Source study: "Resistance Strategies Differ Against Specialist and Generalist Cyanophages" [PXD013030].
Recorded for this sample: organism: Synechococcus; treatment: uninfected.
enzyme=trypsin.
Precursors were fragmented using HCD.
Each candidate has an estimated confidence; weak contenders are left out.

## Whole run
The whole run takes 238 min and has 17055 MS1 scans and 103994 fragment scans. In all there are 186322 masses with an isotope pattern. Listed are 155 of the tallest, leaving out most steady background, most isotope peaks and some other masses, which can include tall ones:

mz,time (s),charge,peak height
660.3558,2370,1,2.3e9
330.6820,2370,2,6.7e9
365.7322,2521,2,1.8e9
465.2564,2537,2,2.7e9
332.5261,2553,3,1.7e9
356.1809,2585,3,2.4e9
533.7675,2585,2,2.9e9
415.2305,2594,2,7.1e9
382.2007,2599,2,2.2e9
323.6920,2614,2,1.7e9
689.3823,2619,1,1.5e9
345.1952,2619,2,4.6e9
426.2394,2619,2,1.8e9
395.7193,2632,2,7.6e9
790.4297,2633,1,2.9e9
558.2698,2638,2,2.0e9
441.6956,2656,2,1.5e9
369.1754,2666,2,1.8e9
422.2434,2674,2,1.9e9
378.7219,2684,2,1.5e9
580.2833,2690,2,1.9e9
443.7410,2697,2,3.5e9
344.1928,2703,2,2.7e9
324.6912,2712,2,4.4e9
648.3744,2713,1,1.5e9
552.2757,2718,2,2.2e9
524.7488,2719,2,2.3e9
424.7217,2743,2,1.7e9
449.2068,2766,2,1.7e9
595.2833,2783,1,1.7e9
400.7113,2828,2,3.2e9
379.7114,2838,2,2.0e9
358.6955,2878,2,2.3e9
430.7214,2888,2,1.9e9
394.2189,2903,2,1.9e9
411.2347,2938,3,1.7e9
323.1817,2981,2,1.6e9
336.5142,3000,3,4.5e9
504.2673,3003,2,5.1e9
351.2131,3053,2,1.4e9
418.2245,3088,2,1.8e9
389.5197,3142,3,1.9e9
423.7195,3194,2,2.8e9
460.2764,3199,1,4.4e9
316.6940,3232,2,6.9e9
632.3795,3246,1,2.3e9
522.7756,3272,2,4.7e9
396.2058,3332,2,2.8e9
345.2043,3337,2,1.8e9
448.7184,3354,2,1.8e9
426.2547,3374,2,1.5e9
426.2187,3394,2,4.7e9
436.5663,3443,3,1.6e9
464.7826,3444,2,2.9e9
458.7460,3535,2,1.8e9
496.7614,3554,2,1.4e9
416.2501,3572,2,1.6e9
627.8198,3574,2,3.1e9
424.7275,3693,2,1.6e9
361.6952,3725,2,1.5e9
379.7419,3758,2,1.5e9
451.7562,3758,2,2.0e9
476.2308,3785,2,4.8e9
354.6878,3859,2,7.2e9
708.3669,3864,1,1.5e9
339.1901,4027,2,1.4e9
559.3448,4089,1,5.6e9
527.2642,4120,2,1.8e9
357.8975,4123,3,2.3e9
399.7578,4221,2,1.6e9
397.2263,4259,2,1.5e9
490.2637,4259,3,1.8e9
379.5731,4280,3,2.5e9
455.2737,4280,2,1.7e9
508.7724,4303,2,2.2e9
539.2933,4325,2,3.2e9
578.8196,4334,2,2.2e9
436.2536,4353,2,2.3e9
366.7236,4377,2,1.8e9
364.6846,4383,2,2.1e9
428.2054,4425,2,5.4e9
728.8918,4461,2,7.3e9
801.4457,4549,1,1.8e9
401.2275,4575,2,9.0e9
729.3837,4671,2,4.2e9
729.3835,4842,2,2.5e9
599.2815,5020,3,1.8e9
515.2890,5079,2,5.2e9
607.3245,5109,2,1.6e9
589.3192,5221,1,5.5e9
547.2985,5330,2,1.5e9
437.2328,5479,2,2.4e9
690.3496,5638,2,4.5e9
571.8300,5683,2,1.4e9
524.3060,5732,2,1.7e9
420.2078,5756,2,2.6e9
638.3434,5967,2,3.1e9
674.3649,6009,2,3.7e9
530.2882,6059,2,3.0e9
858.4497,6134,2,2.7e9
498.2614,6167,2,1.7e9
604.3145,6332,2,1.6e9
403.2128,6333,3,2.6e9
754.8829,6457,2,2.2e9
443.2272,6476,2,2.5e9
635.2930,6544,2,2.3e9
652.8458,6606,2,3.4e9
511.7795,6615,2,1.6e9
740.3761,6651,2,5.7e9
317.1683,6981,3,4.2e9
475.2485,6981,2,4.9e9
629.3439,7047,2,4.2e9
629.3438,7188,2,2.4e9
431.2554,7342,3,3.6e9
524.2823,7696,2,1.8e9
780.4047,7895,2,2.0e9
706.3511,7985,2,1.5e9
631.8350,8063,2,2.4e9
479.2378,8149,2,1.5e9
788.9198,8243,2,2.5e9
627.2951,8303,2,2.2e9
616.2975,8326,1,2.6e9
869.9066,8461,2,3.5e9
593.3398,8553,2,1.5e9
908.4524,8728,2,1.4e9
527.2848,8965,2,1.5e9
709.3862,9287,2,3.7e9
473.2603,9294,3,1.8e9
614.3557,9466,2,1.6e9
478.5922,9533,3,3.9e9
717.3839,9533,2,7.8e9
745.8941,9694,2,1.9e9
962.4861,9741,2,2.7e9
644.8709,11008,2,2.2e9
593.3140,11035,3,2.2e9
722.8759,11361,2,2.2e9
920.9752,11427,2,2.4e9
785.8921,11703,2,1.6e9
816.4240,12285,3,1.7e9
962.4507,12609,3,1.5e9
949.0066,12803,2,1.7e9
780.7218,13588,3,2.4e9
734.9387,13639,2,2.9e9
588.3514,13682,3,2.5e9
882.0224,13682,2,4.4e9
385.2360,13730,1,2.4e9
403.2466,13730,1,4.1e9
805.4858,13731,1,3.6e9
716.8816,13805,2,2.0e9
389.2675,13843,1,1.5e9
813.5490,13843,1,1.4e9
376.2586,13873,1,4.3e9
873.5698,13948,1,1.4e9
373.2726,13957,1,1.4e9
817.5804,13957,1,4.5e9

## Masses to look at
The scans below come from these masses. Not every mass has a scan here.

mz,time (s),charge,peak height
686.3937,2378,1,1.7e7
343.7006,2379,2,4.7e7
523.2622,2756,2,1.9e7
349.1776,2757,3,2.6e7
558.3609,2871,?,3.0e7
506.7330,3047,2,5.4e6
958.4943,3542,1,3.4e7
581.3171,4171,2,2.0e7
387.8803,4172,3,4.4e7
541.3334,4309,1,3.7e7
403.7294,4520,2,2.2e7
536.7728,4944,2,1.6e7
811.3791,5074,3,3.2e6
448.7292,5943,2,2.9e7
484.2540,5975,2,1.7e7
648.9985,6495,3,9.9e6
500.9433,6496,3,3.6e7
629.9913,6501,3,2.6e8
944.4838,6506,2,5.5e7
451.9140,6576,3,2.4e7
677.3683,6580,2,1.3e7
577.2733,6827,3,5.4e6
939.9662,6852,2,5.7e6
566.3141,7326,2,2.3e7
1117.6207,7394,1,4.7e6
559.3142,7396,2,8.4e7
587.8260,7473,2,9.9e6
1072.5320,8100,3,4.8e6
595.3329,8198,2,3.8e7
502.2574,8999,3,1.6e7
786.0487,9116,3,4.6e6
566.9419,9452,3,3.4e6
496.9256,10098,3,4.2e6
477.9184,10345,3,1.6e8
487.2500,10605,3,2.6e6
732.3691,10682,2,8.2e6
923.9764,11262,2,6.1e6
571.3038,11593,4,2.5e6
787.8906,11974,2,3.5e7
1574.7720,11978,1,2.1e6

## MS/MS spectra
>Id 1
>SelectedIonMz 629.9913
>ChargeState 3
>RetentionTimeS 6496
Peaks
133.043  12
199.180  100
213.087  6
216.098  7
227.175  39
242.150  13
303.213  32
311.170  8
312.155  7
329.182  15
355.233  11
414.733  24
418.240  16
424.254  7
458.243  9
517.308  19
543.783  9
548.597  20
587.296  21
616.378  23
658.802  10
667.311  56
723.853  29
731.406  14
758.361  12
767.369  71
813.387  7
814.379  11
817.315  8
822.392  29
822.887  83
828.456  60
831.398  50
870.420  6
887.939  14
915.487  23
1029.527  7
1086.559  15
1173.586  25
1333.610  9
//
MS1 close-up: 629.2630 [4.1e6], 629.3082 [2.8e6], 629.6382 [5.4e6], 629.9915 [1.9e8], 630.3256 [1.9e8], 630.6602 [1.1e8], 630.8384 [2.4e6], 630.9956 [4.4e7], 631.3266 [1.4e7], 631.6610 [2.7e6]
Sequence: LLQSLC(+57.02)SGNSPDVVDRK
Probability: 99%
Other contenders: none
Annotated peaks:
133.043,immonium C(cam)
199.180,a2
213.087,PD internal
216.098,QS internal
227.175,b2
242.150,LQ internal
303.213,y2
311.170,LQS-H2O internal
312.155,PDV internal
329.182,LQS internal
355.233,b3
414.733,y7++
418.240,y3
424.254,b4-H2O
458.243,y8++
517.308,y4
543.783,y10++
587.296,y11++
616.378,y5
658.802,y12-NH3++
667.311,y12++
723.853,y13++
731.406,y6
758.361,y14-H2O++
767.369,y14++
822.392,y15-H2O++
822.887,y15-NH3++
828.456,y7
831.398,y15++
887.939,y16++
915.487,y8
1029.527,y9
1086.559,y10
1173.586,y11
1333.610,y12

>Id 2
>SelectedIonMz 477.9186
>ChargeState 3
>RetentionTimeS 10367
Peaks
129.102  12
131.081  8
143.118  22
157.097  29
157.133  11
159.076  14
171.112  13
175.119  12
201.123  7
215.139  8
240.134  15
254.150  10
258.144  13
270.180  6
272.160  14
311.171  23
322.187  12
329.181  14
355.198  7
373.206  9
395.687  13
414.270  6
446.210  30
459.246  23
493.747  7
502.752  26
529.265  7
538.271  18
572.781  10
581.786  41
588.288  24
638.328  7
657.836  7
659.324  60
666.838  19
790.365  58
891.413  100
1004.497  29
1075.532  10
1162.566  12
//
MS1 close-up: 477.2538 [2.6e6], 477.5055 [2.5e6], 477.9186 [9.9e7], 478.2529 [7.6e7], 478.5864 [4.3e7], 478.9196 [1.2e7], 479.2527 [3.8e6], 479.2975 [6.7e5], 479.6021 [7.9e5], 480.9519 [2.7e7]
Sequence: VGLSALTMAEHFR
Probability: 99%
Other contenders: none
Annotated peaks:
129.102,a2
131.081,SA-CO internal
143.118,GL-CO internal
157.097,b2
159.076,SA internal
171.112,GL internal
175.119,y1
201.123,LS internal
215.139,LT internal
240.134,GLS-H2O internal
254.150,LSA-H2O internal
258.144,GLS internal
270.180,b3
272.160,LSA internal
322.187,y2
329.181,GLSA internal
373.206,SALT internal
395.687,y6++
446.210,y7++
459.246,y3
493.747,y8-H2O++
502.752,y8++
529.265,y9-H2O++
538.271,y9++
572.781,y10-H2O++
581.786,y10++
588.288,y4
638.328,y11++
657.836,y12-H2O++
659.324,y5
666.838,y12++
790.365,y6
891.413,y7
1004.497,y8
1075.532,y9
1162.566,y10

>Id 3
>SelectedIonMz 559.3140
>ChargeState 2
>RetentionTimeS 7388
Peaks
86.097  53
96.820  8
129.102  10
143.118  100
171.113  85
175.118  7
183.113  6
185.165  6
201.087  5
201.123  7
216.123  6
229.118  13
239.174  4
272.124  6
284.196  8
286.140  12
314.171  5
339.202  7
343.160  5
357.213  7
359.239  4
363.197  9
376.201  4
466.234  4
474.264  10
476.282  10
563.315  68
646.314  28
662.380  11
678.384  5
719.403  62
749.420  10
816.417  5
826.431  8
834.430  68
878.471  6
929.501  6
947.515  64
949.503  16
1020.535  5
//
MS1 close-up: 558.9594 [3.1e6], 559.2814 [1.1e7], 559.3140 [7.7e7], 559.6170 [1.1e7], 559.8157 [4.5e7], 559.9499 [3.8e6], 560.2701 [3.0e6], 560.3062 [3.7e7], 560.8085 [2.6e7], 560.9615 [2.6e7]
Sequence: AVLDGVSLSTR
Probability: 99%
Other contenders: none
Annotated peaks:
86.097,immonium L/I
143.118,a2
171.113,b2
175.118,y1
183.113,SL-H2O internal
201.123,SL internal
229.118,LD internal
272.124,DGV internal
284.196,b3
286.140,LDG internal
357.213,GVSL internal
363.197,y3
474.264,y9++
476.282,y4
563.315,y5
662.380,y6
719.403,y7
816.417,y8-H2O
834.430,y8
929.501,y9-H2O
947.515,y9
Probable co-eluting peptide: VAAEAVLSMTK, charge 2, m/z 560.31; its peaks: y4 466.234, y6 678.384, y7 749.420, y9 949.503, y10 1020.535

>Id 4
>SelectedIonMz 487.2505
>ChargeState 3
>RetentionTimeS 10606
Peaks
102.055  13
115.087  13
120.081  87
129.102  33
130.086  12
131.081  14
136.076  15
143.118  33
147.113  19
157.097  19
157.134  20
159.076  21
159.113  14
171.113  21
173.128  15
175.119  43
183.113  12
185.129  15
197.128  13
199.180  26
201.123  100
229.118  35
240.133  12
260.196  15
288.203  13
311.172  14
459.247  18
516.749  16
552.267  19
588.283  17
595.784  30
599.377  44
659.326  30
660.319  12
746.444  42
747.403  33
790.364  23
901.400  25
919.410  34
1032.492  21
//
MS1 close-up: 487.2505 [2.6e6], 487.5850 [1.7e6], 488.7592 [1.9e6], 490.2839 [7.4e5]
Relative to scan 2, this peptide measures about 28.00 Da heavier. Shared peaks include that scan's b2, y1, y3, y4, y5 and y6. Moved by the same mass, divided by the ion's charge: scan 2's y7 to 919.410, y8 to 1032.492, y8++ to 516.749, y9++ to 552.267, y10++ to 595.784.
Sequence: VGLSALT(+27.99)MAEHFR
Probability: 90%
Other contenders: none
Annotated peaks:
102.055,immonium E
120.081,immonium F
129.102,a2
131.081,SA-CO internal
143.118,GL-CO internal
157.097,b2
157.134,AL-CO internal
159.076,SA internal
171.113,GL internal
173.128,LS-CO internal
175.119,y1
183.113,LS-H2O internal
185.129,AL internal
201.123,LS internal
459.247,y3
516.749,y8++
552.267,y9++
588.283,y4
595.784,y10++
659.326,y5
790.364,y6
901.400,y7-H2O
919.410,y7
1032.492,y8

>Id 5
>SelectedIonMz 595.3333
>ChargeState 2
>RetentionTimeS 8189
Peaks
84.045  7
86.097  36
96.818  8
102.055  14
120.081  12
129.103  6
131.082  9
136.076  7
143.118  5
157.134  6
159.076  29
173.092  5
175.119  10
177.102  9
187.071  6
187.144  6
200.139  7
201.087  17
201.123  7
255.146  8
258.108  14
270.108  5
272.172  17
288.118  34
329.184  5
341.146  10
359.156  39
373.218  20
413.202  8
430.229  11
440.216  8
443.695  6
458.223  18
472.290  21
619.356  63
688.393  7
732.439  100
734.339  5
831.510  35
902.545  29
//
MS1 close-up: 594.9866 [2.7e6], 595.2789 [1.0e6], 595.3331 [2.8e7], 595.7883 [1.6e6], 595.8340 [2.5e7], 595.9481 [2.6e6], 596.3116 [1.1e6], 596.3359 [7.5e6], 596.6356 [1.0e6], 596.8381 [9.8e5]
Sequence: TGEAVLFVTPR
Probability: 99%
Other contenders: none
Annotated peaks:
84.045,immonium E-H2O
86.097,immonium L/I
102.055,immonium E
120.081,immonium F
131.082,a2
159.076,b2
173.092,EA-CO internal
175.119,y1
187.071,GE internal
201.087,EA internal
201.123,VT internal
255.146,y2-NH3
258.108,GEA internal
270.108,b3-H2O
272.172,y2
288.118,b3
341.146,b4-H2O
359.156,b4
373.218,y3
430.229,a5
440.216,b5-H2O
458.223,b5
472.290,y4
619.356,y5
732.439,y6
831.510,y7
902.545,y8

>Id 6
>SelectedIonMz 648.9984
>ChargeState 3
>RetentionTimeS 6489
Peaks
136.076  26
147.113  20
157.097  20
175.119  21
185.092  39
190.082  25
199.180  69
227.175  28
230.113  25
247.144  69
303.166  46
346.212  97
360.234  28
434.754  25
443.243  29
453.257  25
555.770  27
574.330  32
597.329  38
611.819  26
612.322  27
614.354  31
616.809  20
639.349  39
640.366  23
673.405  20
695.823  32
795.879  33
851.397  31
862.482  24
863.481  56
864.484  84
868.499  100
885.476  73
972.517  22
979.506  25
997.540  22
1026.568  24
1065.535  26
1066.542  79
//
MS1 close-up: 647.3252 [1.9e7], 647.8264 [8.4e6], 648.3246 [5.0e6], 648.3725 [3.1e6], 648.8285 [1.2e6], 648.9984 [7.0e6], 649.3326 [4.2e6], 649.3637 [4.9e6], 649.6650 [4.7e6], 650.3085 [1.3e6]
Sequence: LLQSLC(+57.02)SGNSPDVVDRK(+57.02)
Probability: 30%
Other contenders: LLQSLC(+57.02)SGNSPDVVD(+57.02)RK, 30%
The doubt is over which residue is modified.
Annotated peaks, assuming the first:
199.180,a2
227.175,b2
360.234,y2
443.243,y7++
574.330,y4
673.405,y5
695.823,y12++
795.879,y14++
851.397,y15-NH3++
885.476,y7
972.517,y8

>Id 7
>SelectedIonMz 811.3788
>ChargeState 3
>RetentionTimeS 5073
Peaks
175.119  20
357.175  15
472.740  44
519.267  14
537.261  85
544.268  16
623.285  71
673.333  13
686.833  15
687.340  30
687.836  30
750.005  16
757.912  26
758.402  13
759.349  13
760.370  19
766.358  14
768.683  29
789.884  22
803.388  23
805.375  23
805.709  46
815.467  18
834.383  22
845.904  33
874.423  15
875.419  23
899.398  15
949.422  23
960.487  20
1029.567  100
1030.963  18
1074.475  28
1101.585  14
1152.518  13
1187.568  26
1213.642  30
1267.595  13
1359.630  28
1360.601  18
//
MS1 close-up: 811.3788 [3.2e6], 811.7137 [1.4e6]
Sequence: KGVSYTEHAVDGDEPGRDAMAAR
Probability: 99%
Other contenders: none
Annotated peaks:
175.119,y1
472.740,y9++
519.267,y5
537.261,y10++
623.285,y12++
768.683,y22+++
805.375,precursor-H2O+++
805.709,precursor-NH3+++
834.383,y16++
949.422,y18++
1030.963,y19++
1074.475,y20++
1152.518,y22++
1187.568,b11
1359.630,b13
1360.601,y13

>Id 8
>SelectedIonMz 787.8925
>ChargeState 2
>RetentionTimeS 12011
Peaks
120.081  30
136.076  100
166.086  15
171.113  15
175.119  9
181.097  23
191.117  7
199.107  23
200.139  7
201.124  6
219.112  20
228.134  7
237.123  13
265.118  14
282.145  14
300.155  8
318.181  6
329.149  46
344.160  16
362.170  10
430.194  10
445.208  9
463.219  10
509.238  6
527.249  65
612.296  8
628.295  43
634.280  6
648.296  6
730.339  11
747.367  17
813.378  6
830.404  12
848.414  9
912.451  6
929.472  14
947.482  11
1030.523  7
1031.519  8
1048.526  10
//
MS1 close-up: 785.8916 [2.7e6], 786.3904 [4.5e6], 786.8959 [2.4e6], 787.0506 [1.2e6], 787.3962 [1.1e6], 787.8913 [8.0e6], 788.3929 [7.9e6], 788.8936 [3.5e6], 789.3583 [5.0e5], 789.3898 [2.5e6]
Sequence: FAVSDNITVTPTYF
Probability: 99%
Other contenders: none
Annotated peaks:
120.081,immonium F
136.076,immonium Y
166.086,y1
171.113,AV internal
181.097,TP-H2O internal
191.117,a2
199.107,TP internal
200.139,NI-CO internal
201.124,TV internal
219.112,b2
228.134,NI internal
237.123,TY-CO internal
265.118,TY internal
282.145,TPT-H2O internal
300.155,TPT internal
318.181,b3
329.149,y2
344.160,PTY-H2O internal
362.170,PTY internal
430.194,y3
463.219,TPTY internal
509.238,y4-H2O
527.249,y4
628.295,y5
634.280,b6
730.339,b7-NH3
747.367,b7
830.404,b8-H2O
848.414,b8
929.472,b9-H2O
947.482,b9
1030.523,b10-H2O
1031.519,b10-H2O iso1
1048.526,b10

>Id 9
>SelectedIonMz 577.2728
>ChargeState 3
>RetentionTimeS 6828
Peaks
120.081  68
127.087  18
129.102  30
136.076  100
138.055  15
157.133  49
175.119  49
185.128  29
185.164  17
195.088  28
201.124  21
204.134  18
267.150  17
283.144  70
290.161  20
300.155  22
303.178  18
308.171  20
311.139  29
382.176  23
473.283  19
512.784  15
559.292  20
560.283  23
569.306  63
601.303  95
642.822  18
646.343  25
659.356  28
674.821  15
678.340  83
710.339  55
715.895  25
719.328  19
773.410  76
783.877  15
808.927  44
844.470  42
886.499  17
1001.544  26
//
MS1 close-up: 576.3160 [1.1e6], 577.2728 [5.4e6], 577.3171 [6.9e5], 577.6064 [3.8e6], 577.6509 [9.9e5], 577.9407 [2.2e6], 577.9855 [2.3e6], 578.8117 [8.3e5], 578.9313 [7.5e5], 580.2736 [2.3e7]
Sequence: YFAM(+15.99)PPM(+15.99)SLEEARR
Probability: 90%
Other contenders: none
Annotated peaks:
120.081,immonium F
136.076,immonium Y
175.119,y1
283.144,a2
311.139,b2
382.176,b3
569.306,y10-CH4SO++
601.303,y10++
642.822,y11-CH4SO++
674.821,y11++
678.340,y12-CH4SO++
710.339,y12++
783.877,y13++

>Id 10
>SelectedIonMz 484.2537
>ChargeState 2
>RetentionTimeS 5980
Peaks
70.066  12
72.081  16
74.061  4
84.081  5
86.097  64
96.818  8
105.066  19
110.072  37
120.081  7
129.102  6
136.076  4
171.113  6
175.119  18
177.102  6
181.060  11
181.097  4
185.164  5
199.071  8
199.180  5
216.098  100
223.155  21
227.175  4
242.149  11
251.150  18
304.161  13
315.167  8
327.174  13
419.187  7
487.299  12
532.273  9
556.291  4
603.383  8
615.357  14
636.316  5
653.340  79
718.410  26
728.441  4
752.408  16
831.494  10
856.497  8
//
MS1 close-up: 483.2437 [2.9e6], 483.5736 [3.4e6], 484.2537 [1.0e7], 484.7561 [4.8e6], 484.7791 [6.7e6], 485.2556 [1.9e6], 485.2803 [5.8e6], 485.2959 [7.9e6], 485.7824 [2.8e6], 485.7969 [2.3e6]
Sequence: SQVPAFYR
Probability: 95%
Other contenders: none
Annotated peaks:
70.066,immonium P
72.081,immonium V
120.081,immonium F
136.076,immonium Y
175.119,y1
199.071,b2-NH3
216.098,b2
315.167,b3
327.174,y5++
556.291,y4
636.316,y5-NH3
653.340,y5
752.408,y6

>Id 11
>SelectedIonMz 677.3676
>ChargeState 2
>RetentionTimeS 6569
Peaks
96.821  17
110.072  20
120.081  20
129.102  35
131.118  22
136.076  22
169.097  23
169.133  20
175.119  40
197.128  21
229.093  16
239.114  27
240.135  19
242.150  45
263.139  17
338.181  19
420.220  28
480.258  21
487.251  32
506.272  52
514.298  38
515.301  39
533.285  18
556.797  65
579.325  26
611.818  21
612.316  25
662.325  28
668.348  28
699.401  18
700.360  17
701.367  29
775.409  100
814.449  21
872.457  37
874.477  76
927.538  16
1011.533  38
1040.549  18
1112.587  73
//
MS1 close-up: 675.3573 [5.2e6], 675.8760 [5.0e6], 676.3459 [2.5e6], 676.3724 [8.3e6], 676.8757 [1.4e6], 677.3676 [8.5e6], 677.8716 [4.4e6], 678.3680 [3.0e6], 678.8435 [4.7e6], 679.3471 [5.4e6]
Sequence: IQTHVIETAWR
Probability: 99%
Other contenders: none
Annotated peaks:
110.072,immonium H
175.119,y1
239.114,TH internal
242.150,b2
338.181,THV internal
480.258,b4
506.272,y8++
533.285,y4
556.797,y9++
579.325,b5
611.818,y10-H2O++
612.316,y10-NH3++
662.325,y5
775.409,y6
874.477,y7
1011.533,y8
1112.587,y9

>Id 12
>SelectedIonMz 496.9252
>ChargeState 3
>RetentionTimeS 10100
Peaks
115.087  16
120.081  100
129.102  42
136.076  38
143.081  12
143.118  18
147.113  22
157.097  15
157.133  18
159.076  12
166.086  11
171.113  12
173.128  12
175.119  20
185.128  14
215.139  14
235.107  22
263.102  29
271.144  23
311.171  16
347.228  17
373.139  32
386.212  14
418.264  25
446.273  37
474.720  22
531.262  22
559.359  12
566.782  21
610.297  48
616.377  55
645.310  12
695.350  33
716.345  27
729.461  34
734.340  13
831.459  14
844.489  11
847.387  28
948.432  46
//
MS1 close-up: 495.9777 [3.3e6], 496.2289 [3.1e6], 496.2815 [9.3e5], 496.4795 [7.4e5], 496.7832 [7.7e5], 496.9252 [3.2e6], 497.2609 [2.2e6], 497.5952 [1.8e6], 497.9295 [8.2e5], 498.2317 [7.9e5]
Against scan 2, this peptide measures about 57.02 Da heavier. Recurring here: scan 2's b2 and y1. Shifted by that mass, divided by the ion's charge: that scan's y4 to 645.310, y5 to 716.345, y6 to 847.387, y7 to 948.432, y7++ to 474.720.
Sequence: VGLSALTMAEH(+57.02)FR
Probability: 55%
Other contenders: VGLSALTMAE(+57.02)HFR, 15%
The doubt is over which residue is modified.
Annotated peaks, assuming the first:
120.081,immonium F
129.102,a2
143.118,GL-CO internal
157.097,b2
157.133,AL-CO internal
159.076,SA internal
171.113,GL internal
175.119,y1
185.128,AL internal
215.139,LT internal
474.720,y7++
531.262,y8++
566.782,y9++
610.297,y10++
645.310,y4
695.350,y12++
716.345,y5
847.387,y6
948.432,y7

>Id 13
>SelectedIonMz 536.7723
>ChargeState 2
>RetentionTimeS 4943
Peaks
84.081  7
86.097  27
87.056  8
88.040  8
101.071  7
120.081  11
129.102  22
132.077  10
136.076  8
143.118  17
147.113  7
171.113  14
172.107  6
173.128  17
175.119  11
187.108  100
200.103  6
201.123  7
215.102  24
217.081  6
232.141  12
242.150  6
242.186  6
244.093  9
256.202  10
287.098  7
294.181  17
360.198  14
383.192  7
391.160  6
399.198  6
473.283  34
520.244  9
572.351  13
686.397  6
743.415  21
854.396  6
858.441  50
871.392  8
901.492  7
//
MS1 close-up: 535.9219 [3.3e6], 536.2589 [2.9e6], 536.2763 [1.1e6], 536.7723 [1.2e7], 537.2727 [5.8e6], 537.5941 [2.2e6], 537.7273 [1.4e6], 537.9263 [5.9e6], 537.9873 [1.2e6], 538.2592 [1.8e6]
Sequence: DVDGNVLQGR
Probability: 99%
Other contenders: none
Annotated peaks:
86.097,immonium L/I
87.056,immonium N
88.040,a1
101.071,immonium Q
175.119,y1
187.108,a2
215.102,b2
232.141,y2
242.150,LQ internal
287.098,DGN internal
360.198,y3
473.283,y4
572.351,y5
686.397,y6
743.415,y7
858.441,y8

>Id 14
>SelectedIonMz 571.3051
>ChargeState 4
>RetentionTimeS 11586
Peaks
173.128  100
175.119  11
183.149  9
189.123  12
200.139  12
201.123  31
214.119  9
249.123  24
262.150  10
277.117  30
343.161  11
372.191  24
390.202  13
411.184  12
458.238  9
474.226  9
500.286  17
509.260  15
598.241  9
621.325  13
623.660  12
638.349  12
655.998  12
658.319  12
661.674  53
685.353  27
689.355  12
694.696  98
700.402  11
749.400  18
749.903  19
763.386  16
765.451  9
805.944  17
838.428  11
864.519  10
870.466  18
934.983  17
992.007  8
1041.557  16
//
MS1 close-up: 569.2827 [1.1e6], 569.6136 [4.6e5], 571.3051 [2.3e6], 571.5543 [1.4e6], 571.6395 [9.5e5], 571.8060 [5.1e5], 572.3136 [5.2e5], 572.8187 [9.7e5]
Sequence: SLVNEELKQYFRPEFLNR
Probability: 99%
Other contenders: none
Annotated peaks:
173.128,a2
175.119,y1
201.123,b2
214.119,VN internal
249.123,EF-CO internal
277.117,EF internal
343.161,VNE internal
372.191,EFL-H2O internal
390.202,EFL internal
621.325,y9++
623.660,y14+++
661.674,y15+++
685.353,y10++
694.696,y16+++
749.400,y11++
749.903,y11++ iso1
805.944,y12++
870.466,y13++
934.983,y14++
992.007,y15++
1041.557,b9

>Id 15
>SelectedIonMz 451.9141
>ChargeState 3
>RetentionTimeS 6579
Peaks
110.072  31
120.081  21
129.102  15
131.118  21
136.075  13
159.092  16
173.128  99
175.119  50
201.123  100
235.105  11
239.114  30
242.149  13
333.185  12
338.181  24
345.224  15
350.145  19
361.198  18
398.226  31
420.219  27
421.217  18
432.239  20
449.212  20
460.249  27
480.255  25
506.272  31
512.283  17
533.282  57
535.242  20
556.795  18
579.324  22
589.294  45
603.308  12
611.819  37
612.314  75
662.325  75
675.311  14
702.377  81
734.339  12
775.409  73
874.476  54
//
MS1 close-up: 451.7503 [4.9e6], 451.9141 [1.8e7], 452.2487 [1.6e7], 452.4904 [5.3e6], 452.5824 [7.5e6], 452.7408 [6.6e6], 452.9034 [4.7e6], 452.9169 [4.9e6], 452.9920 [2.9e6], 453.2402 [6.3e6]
Same neutral mass as scan 11, at another charge and at about the same time. Recurring here: scan 11's b5, y1, y4, y5, y6, y7, y8++ and y9++.
Sequence: IQTHVIETAWR
Probability: 99%
Other contenders: none
Annotated peaks:
110.072,immonium H
159.092,immonium W
175.119,y1
239.114,TH internal
242.149,b2
338.181,THV internal
361.198,y2
432.239,y3
480.255,b4
506.272,y8++
533.282,y4
556.795,y9++
579.324,b5
611.819,y10-H2O++
612.314,y10-NH3++
662.325,y5
775.409,y6
874.476,y7

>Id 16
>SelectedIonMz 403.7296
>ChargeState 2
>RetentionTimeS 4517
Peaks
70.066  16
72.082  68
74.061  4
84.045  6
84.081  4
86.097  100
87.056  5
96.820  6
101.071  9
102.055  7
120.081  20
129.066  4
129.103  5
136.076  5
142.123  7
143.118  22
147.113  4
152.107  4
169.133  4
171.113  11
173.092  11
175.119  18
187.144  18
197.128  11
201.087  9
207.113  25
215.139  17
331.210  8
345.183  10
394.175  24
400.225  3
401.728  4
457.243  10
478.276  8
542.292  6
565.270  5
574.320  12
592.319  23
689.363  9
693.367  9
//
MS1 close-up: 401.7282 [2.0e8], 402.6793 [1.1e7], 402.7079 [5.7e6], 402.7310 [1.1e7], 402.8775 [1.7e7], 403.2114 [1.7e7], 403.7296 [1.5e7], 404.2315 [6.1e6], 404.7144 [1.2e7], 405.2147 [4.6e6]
Sequence: LTNFGVR
Probability: 99%
Other contenders: none
Annotated peaks:
72.082,immonium V
74.061,immonium T
86.097,immonium L/I
87.056,immonium N
120.081,immonium F
175.119,y1
187.144,a2
197.128,b2-H2O
215.139,b2
331.210,y3
478.276,y4
592.319,y5
693.367,y6

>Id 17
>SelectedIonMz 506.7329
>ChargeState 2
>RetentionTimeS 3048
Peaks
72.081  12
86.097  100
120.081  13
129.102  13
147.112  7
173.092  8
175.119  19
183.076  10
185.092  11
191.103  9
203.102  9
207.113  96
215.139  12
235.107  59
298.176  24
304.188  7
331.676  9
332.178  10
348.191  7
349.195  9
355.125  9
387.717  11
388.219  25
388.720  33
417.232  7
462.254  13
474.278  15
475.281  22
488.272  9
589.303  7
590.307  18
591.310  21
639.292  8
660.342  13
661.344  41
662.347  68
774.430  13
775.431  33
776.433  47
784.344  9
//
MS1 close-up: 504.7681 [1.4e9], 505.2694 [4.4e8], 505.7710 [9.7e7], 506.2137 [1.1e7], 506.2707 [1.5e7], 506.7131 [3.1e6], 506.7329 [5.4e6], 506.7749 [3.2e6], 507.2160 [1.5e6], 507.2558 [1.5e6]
Sequence: VEYETDTR
Probability: 35%
Other contenders: none
Annotated peaks:
72.081,immonium V
175.119,y1
784.344,y6

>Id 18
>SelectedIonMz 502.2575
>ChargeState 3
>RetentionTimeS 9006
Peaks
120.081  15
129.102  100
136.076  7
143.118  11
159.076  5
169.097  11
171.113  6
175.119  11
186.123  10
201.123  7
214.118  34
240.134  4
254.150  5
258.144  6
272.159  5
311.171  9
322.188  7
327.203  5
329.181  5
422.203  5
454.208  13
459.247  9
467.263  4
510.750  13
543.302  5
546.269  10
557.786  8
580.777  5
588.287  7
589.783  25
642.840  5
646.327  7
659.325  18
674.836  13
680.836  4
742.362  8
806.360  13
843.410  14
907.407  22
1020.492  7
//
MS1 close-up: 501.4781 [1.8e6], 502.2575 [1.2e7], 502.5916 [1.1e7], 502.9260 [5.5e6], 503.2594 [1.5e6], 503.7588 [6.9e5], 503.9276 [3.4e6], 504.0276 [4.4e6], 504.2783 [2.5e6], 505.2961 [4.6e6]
Against scan 2, this peptide measures about 73.02 Da heavier. Shared peaks include that scan's y1, y2, y3, y4 and y5. Moved by the same mass, divided by the ion's charge: scan 2's y11++ to 674.836 (y12++ here).
Sequence: (+57.02)-VGLSALTM(+15.99)AEHFR
Probability: 90%
Other contenders: none
Annotated peaks:
120.081,immonium F
129.102,a1
143.118,GL-CO internal
159.076,SA internal
171.113,GL internal
175.119,y1
186.123,a2
201.123,LS internal
214.118,b2
240.134,GLS-H2O internal
254.150,LSA-H2O internal
258.144,GLS internal
272.159,LSA internal
322.188,y2
327.203,b3
329.181,GLSA internal
454.208,y7++
459.247,y3
467.263,b5-H2O
510.750,y8++
546.269,y9++
557.786,y10-CH4SO++
580.777,y10-H2O++
588.287,y4
589.783,y10++
642.840,y12-CH4SO++
646.327,y11++
659.325,y5
674.836,y12++
742.362,y6-CH4SO
806.360,y6
843.410,y7-CH4SO
907.407,y7
1020.492,y8

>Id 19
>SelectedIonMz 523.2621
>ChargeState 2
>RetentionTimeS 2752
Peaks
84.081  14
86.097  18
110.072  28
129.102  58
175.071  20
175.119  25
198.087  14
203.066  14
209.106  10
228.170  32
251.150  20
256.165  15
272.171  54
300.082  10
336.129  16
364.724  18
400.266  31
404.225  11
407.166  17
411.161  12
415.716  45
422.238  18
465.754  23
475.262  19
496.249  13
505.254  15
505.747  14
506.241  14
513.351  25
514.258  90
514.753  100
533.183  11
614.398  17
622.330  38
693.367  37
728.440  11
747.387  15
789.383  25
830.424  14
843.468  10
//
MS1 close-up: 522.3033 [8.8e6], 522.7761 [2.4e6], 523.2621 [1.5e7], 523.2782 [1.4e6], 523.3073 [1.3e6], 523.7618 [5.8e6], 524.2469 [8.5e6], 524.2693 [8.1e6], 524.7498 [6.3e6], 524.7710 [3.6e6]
Sequence: QSHAFAAASR
Probability: 99%
Other contenders: none
Annotated peaks:
110.072,immonium H
175.119,y1
198.087,b2-H2O
336.129,b3-NH3
404.225,y4
407.166,b4-NH3
415.716,y8++
475.262,y5
514.258,precursor-H2O++
514.753,precursor-NH3++
622.330,y6
693.367,y7
830.424,y8

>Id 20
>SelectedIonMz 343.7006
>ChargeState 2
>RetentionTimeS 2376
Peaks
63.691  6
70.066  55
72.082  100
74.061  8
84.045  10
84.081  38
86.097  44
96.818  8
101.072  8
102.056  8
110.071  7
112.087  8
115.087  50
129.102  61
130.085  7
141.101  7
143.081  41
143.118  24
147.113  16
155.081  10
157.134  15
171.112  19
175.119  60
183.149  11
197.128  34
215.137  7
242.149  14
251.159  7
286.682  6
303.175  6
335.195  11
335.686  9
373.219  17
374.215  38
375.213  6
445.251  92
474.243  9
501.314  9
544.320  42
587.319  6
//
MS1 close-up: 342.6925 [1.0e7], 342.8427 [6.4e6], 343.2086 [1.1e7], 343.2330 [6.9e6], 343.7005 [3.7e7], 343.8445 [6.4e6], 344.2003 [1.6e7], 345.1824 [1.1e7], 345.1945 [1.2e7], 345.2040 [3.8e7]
Sequence: AAVAAQR
Probability: 99%
Other contenders: none
Annotated peaks:
72.082,immonium V
84.045,immonium Q-NH3
101.072,immonium Q
112.087,immonium R-NH3
115.087,a2
143.081,b2
143.118,AV-CO internal
171.112,AV internal
175.119,y1
242.149,b3
303.175,y2
374.215,y3
445.251,y4
544.320,y5

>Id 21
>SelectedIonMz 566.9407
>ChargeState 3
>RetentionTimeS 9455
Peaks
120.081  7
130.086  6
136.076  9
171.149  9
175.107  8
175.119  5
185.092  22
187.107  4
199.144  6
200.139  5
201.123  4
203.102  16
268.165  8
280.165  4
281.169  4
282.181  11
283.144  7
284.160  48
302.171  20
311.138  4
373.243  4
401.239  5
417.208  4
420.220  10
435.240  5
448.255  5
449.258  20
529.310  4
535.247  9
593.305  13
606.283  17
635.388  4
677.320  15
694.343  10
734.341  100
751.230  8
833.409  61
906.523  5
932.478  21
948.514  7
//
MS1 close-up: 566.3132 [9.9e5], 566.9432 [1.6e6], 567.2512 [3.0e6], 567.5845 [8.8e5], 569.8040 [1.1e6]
Sequence: YFAMPPMSLEEARR at M+1
Probability: 40%
Other contenders: none
Annotated peaks:
120.081,immonium F
136.076,immonium Y
175.119,y1
283.144,a2
311.138,b2
593.305,y10++
694.343,y12++

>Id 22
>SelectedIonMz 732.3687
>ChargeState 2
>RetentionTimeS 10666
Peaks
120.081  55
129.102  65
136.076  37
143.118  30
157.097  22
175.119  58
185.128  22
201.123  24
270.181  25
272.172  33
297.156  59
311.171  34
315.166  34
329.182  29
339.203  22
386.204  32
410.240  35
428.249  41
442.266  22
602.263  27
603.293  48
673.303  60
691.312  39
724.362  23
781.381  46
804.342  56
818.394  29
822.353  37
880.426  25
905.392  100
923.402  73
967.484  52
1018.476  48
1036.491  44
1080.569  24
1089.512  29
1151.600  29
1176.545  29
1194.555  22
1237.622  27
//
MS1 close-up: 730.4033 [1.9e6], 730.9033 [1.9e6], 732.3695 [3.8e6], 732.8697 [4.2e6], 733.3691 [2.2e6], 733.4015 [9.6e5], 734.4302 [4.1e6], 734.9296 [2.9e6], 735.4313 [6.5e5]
Sequence: no reliable match

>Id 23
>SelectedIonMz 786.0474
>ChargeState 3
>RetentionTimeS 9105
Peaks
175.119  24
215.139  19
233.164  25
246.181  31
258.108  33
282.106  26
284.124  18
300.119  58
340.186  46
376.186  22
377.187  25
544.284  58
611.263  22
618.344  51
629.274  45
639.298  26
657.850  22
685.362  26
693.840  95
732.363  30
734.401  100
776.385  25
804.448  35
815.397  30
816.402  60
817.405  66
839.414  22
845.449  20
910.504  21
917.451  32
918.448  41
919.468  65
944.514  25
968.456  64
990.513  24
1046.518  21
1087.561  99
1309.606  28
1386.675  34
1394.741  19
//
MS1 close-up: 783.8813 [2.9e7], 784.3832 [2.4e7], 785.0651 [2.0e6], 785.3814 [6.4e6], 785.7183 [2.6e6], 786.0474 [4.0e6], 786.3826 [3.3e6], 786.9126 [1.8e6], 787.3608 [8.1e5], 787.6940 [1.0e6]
Sequence: EIEQEPLEPSDPADSVSLGDVK at M+2
Probability: 90%
Other contenders: none
Annotated peaks:
215.139,a2
246.181,y2
258.108,EQ internal
282.106,PSD-H2O internal
284.124,DPA internal
300.119,PSD internal
340.186,EPL internal
544.284,y11++
611.263,b5-H2O
618.344,y6
629.274,b5
639.298,PLEPSD internal
693.840,y14++
804.448,y8
839.414,b7
919.468,y9
968.456,b8
990.513,y10
1087.561,y11
1386.675,y14

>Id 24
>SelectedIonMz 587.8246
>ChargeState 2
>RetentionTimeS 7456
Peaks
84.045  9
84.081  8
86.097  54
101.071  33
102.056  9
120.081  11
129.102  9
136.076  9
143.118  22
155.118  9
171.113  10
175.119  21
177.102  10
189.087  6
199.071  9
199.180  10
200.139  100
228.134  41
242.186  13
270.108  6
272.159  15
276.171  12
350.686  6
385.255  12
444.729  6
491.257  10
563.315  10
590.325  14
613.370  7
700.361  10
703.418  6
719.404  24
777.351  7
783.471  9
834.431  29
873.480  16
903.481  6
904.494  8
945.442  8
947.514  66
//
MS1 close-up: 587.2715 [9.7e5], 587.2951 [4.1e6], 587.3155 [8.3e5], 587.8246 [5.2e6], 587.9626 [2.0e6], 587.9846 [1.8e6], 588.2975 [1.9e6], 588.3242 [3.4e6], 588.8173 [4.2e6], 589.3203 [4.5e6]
Relative to scan 3, this peptide measures about 57.02 Da heavier. Shared peaks include scan 3's y1, y5, y7, y8 and y9. Shifted by that mass: scan 3's b2 to 228.134.
Sequence: (+57.02)-AVLDGVSLSTR
Probability: 65%
Other contenders: none
Annotated peaks:
86.097,immonium L/I
101.071,a1
175.119,y1
189.087,ST internal
200.139,a2
228.134,b2
563.315,y5
719.404,y7
834.431,y8
947.514,y9

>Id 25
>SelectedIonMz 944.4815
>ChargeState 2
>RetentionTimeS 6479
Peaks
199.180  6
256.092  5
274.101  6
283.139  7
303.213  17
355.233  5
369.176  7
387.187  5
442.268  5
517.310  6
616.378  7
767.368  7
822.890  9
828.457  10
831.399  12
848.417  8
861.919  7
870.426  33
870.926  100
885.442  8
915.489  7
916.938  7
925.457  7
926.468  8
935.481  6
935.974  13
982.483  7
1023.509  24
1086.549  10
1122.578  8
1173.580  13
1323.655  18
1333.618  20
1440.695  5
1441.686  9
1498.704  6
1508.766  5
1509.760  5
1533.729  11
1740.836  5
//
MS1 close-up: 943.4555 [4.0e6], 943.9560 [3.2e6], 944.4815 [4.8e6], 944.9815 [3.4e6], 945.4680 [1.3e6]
The same neutral mass as scan 1, at another charge and at about the same time. The peaks in common include scan 1's y5, y7, y8, y10, y11, y12, y14++ and y15++.
Sequence: LLQSLC(+57.02)SGNSPDVVDRK
Probability: 99%
Other contenders: none
Annotated peaks:
199.180,a2
303.213,y2
355.233,b3
442.268,b4
517.310,y4
616.378,y5
767.368,y14++
822.890,y15-NH3++
828.457,y7
831.399,y15++
915.489,y8
935.481,precursor-H2O++
935.974,precursor-NH3++
1086.549,y10
1173.580,y11
1333.618,y12
1533.729,y14

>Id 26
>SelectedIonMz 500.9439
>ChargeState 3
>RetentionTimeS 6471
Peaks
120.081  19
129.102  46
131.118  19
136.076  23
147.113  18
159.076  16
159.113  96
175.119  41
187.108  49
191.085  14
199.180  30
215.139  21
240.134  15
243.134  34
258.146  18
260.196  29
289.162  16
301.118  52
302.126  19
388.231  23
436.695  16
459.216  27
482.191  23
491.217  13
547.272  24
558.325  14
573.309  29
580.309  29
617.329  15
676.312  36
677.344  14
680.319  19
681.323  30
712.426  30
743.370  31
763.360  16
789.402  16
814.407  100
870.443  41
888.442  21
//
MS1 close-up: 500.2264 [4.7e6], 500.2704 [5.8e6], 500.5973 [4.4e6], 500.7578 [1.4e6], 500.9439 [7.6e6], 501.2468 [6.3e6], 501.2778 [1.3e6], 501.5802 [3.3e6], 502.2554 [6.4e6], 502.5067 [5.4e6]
Sequence: ILEKEVIEGDDLK
Probability: 98%
Other contenders: none
Annotated peaks:
129.102,y1-H2O
147.113,y1
199.180,a2
260.196,y2
547.272,y5
573.309,y10++
676.312,y6
712.426,b6
789.402,y7

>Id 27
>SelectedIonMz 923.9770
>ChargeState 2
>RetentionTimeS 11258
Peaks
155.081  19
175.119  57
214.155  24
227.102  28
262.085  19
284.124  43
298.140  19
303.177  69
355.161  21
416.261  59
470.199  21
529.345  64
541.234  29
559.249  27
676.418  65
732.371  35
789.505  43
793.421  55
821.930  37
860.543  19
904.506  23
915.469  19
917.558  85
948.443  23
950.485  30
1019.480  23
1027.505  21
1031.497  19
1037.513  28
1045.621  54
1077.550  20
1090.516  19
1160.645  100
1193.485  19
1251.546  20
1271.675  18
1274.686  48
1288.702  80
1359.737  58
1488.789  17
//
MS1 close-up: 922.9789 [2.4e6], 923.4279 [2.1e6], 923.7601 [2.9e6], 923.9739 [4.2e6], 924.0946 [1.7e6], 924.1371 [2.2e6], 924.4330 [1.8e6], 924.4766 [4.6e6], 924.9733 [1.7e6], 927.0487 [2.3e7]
Sequence: GFGPEAQDQGALFLIQR
Probability: 99%
Other contenders: none
Annotated peaks:
155.081,GP internal
175.119,y1
227.102,PE internal
284.124,GPE internal
298.140,PEA internal
303.177,y2
355.161,GPEA internal
416.261,y3
470.199,b5-H2O
529.345,y4
541.234,b6-H2O
559.249,b6
676.418,y5
789.505,y6
793.421,y14++
821.930,y15++
860.543,y7
915.469,precursor-NH3++
917.558,y8
1045.621,y9
1160.645,y10
1271.675,y11-NH3
1288.702,y11
1359.737,y12
1488.789,y13
Probable co-eluting peptide: NM(+15.99)ITGAAQM(+15.99)DGAILVC(+57.02)AATDGPMAQTK, charge 3, m/z 923.43; its peaks: b2 262.085, y7 732.371, y9 948.443, y10 1019.480, y11 1090.516, b12 1193.485

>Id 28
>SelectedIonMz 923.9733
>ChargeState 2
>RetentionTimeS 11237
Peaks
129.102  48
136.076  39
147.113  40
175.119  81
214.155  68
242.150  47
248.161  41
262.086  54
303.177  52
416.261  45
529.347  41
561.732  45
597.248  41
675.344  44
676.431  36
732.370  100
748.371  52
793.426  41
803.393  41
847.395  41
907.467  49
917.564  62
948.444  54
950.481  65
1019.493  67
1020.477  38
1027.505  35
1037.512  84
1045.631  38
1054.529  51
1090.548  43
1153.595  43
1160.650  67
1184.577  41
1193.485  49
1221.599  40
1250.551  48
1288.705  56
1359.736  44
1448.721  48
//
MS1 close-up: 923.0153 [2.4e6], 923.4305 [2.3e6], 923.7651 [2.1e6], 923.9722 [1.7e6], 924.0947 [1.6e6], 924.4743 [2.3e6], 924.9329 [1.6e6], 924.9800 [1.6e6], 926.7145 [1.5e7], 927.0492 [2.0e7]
The same precursor as scan 27 and at about the same time. Recurring here: that scan's y3, y4, y8, y9, y10, y11, y12 and y14++.
Sequence: GFGPEAQDQGALFLIQR
Probability: 99%
Other contenders: none
Annotated peaks:
175.119,y1
242.150,GAL internal
303.177,y2
416.261,y3
529.347,y4
793.426,y14++
917.564,y8
1045.631,y9
1160.650,y10
1288.705,y11
1359.736,y12
Probable co-eluting peptide: NM(+15.99)ITGAAQM(+15.99)DGAILVC(+57.02)AATDGPMAQTK, charge 3, m/z 923.43; its peaks: y1 147.113, y2 248.161, b2 262.086, y7 732.370, y8 847.395, y9 948.444, y12 1250.551

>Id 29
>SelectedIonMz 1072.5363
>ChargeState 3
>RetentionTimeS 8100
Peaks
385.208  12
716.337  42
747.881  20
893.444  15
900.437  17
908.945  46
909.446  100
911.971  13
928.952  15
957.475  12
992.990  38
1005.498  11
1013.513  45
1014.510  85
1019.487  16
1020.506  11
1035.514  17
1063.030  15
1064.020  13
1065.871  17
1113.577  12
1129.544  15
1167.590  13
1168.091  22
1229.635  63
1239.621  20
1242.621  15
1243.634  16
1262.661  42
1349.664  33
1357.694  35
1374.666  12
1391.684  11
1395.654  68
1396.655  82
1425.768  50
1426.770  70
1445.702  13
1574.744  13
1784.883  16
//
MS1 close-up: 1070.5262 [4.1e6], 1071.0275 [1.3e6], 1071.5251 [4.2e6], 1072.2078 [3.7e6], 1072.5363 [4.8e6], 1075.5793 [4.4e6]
Sequence: no reliable match

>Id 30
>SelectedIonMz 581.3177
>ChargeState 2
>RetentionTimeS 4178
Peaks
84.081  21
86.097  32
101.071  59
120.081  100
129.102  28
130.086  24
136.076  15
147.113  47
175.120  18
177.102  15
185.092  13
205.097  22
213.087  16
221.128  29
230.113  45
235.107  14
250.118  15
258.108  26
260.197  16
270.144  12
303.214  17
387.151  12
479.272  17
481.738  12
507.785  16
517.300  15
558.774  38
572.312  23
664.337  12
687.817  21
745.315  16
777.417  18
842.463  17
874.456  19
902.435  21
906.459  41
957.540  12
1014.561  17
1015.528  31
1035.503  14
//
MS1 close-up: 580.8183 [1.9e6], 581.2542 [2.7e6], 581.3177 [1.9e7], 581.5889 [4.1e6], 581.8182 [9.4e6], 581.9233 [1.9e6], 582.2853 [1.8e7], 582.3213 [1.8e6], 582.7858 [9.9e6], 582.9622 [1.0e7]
Sequence: FGSEERPVLK
Probability: 90%
Other contenders: none
Annotated peaks:
84.081,immonium K-NH3
86.097,immonium L/I
120.081,immonium F
129.102,y1-H2O
130.086,y1-NH3
147.113,y1
177.102,a2
205.097,b2
260.197,y2
479.272,y8++
507.785,y9++
572.312,precursor-H2O++
902.435,b8
957.540,y8
1014.561,y9
1015.528,b9

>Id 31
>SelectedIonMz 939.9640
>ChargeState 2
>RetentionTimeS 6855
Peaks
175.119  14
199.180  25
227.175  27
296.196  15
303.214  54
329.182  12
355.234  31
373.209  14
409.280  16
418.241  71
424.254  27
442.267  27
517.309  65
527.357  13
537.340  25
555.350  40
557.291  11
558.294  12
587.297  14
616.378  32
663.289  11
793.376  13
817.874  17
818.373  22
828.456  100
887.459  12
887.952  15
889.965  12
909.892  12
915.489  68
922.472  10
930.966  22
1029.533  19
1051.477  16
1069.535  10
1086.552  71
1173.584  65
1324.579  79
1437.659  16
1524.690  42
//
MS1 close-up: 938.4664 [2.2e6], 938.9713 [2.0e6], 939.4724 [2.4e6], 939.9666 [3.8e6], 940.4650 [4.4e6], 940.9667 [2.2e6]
Against scan 25, the neutral mass is about 9.03 Da lighter. Recurring here: scan 25's b4, y2, y4, y5, y7, y8, y10 and y11. Shifted by that mass: that scan's y12 to 1324.579, y14 to 1524.690.
Sequence: LLQSLC(+47.98)SGNSPDVVDRK
Probability: 90%
Other contenders: none
Annotated peaks:
199.180,a2
227.175,b2
303.214,y2
329.182,LQS internal
355.234,b3
418.241,y3
424.254,b4-H2O
442.267,b4
517.309,y4
527.357,a5
537.340,b5-H2O
555.350,b5
587.297,y11++
616.378,y5
793.376,b7
817.874,y15-H2O++
818.373,y15-NH3++
828.456,y7
915.489,y8
930.966,precursor-H2O++
1029.533,y9
1051.477,b10
1069.535,y10-NH3
1086.552,y10
1173.584,y11
1324.579,y12
1437.659,y13
1524.690,y14

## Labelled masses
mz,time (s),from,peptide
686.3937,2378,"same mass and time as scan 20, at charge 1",AAVAAQR
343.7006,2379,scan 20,AAVAAQR
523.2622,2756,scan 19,QSHAFAAASR
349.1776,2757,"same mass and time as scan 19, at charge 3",QSHAFAAASR
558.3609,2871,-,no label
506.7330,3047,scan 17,VEYETDTR (only a guess)
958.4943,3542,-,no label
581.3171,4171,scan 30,FGSEERPVLK
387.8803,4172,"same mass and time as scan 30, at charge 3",FGSEERPVLK
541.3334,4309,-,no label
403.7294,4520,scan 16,LTNFGVR
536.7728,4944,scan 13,DVDGNVLQGR
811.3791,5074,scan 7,KGVSYTEHAVDGDEPGRDAMAAR
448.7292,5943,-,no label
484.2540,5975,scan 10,SQVPAFYR
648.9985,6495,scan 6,LLQSLC(+57.02)SGNSPDVVDRK(+57.02) (only a guess)
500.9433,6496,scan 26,ILEKEVIEGDDLK
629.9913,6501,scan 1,LLQSLC(+57.02)SGNSPDVVDRK
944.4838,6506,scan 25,LLQSLC(+57.02)SGNSPDVVDRK
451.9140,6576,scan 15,IQTHVIETAWR
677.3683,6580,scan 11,IQTHVIETAWR
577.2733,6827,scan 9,YFAM(+15.99)PPM(+15.99)SLEEARR
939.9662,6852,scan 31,LLQSLC(+47.98)SGNSPDVVDRK
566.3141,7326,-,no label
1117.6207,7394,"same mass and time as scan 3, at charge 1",AVLDGVSLSTR
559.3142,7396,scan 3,AVLDGVSLSTR
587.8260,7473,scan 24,(+57.02)-AVLDGVSLSTR (uncertain)
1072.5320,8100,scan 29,no label
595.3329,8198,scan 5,TGEAVLFVTPR
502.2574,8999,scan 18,(+57.02)-VGLSALTM(+15.99)AEHFR
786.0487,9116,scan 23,EIEQEPLEPSDPADSVSLGDVK at M+2
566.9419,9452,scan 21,YFAMPPMSLEEARR at M+1 (only a guess)
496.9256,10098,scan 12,VGLSALTMAEH(+57.02)FR (uncertain)
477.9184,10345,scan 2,VGLSALTMAEHFR
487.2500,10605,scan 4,VGLSALT(+27.99)MAEHFR
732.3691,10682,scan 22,no label
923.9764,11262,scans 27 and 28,GFGPEAQDQGALFLIQR
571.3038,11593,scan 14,SLVNEELKQYFRPEFLNR
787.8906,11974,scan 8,FAVSDNITVTPTYF
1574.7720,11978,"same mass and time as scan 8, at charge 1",FAVSDNITVTPTYF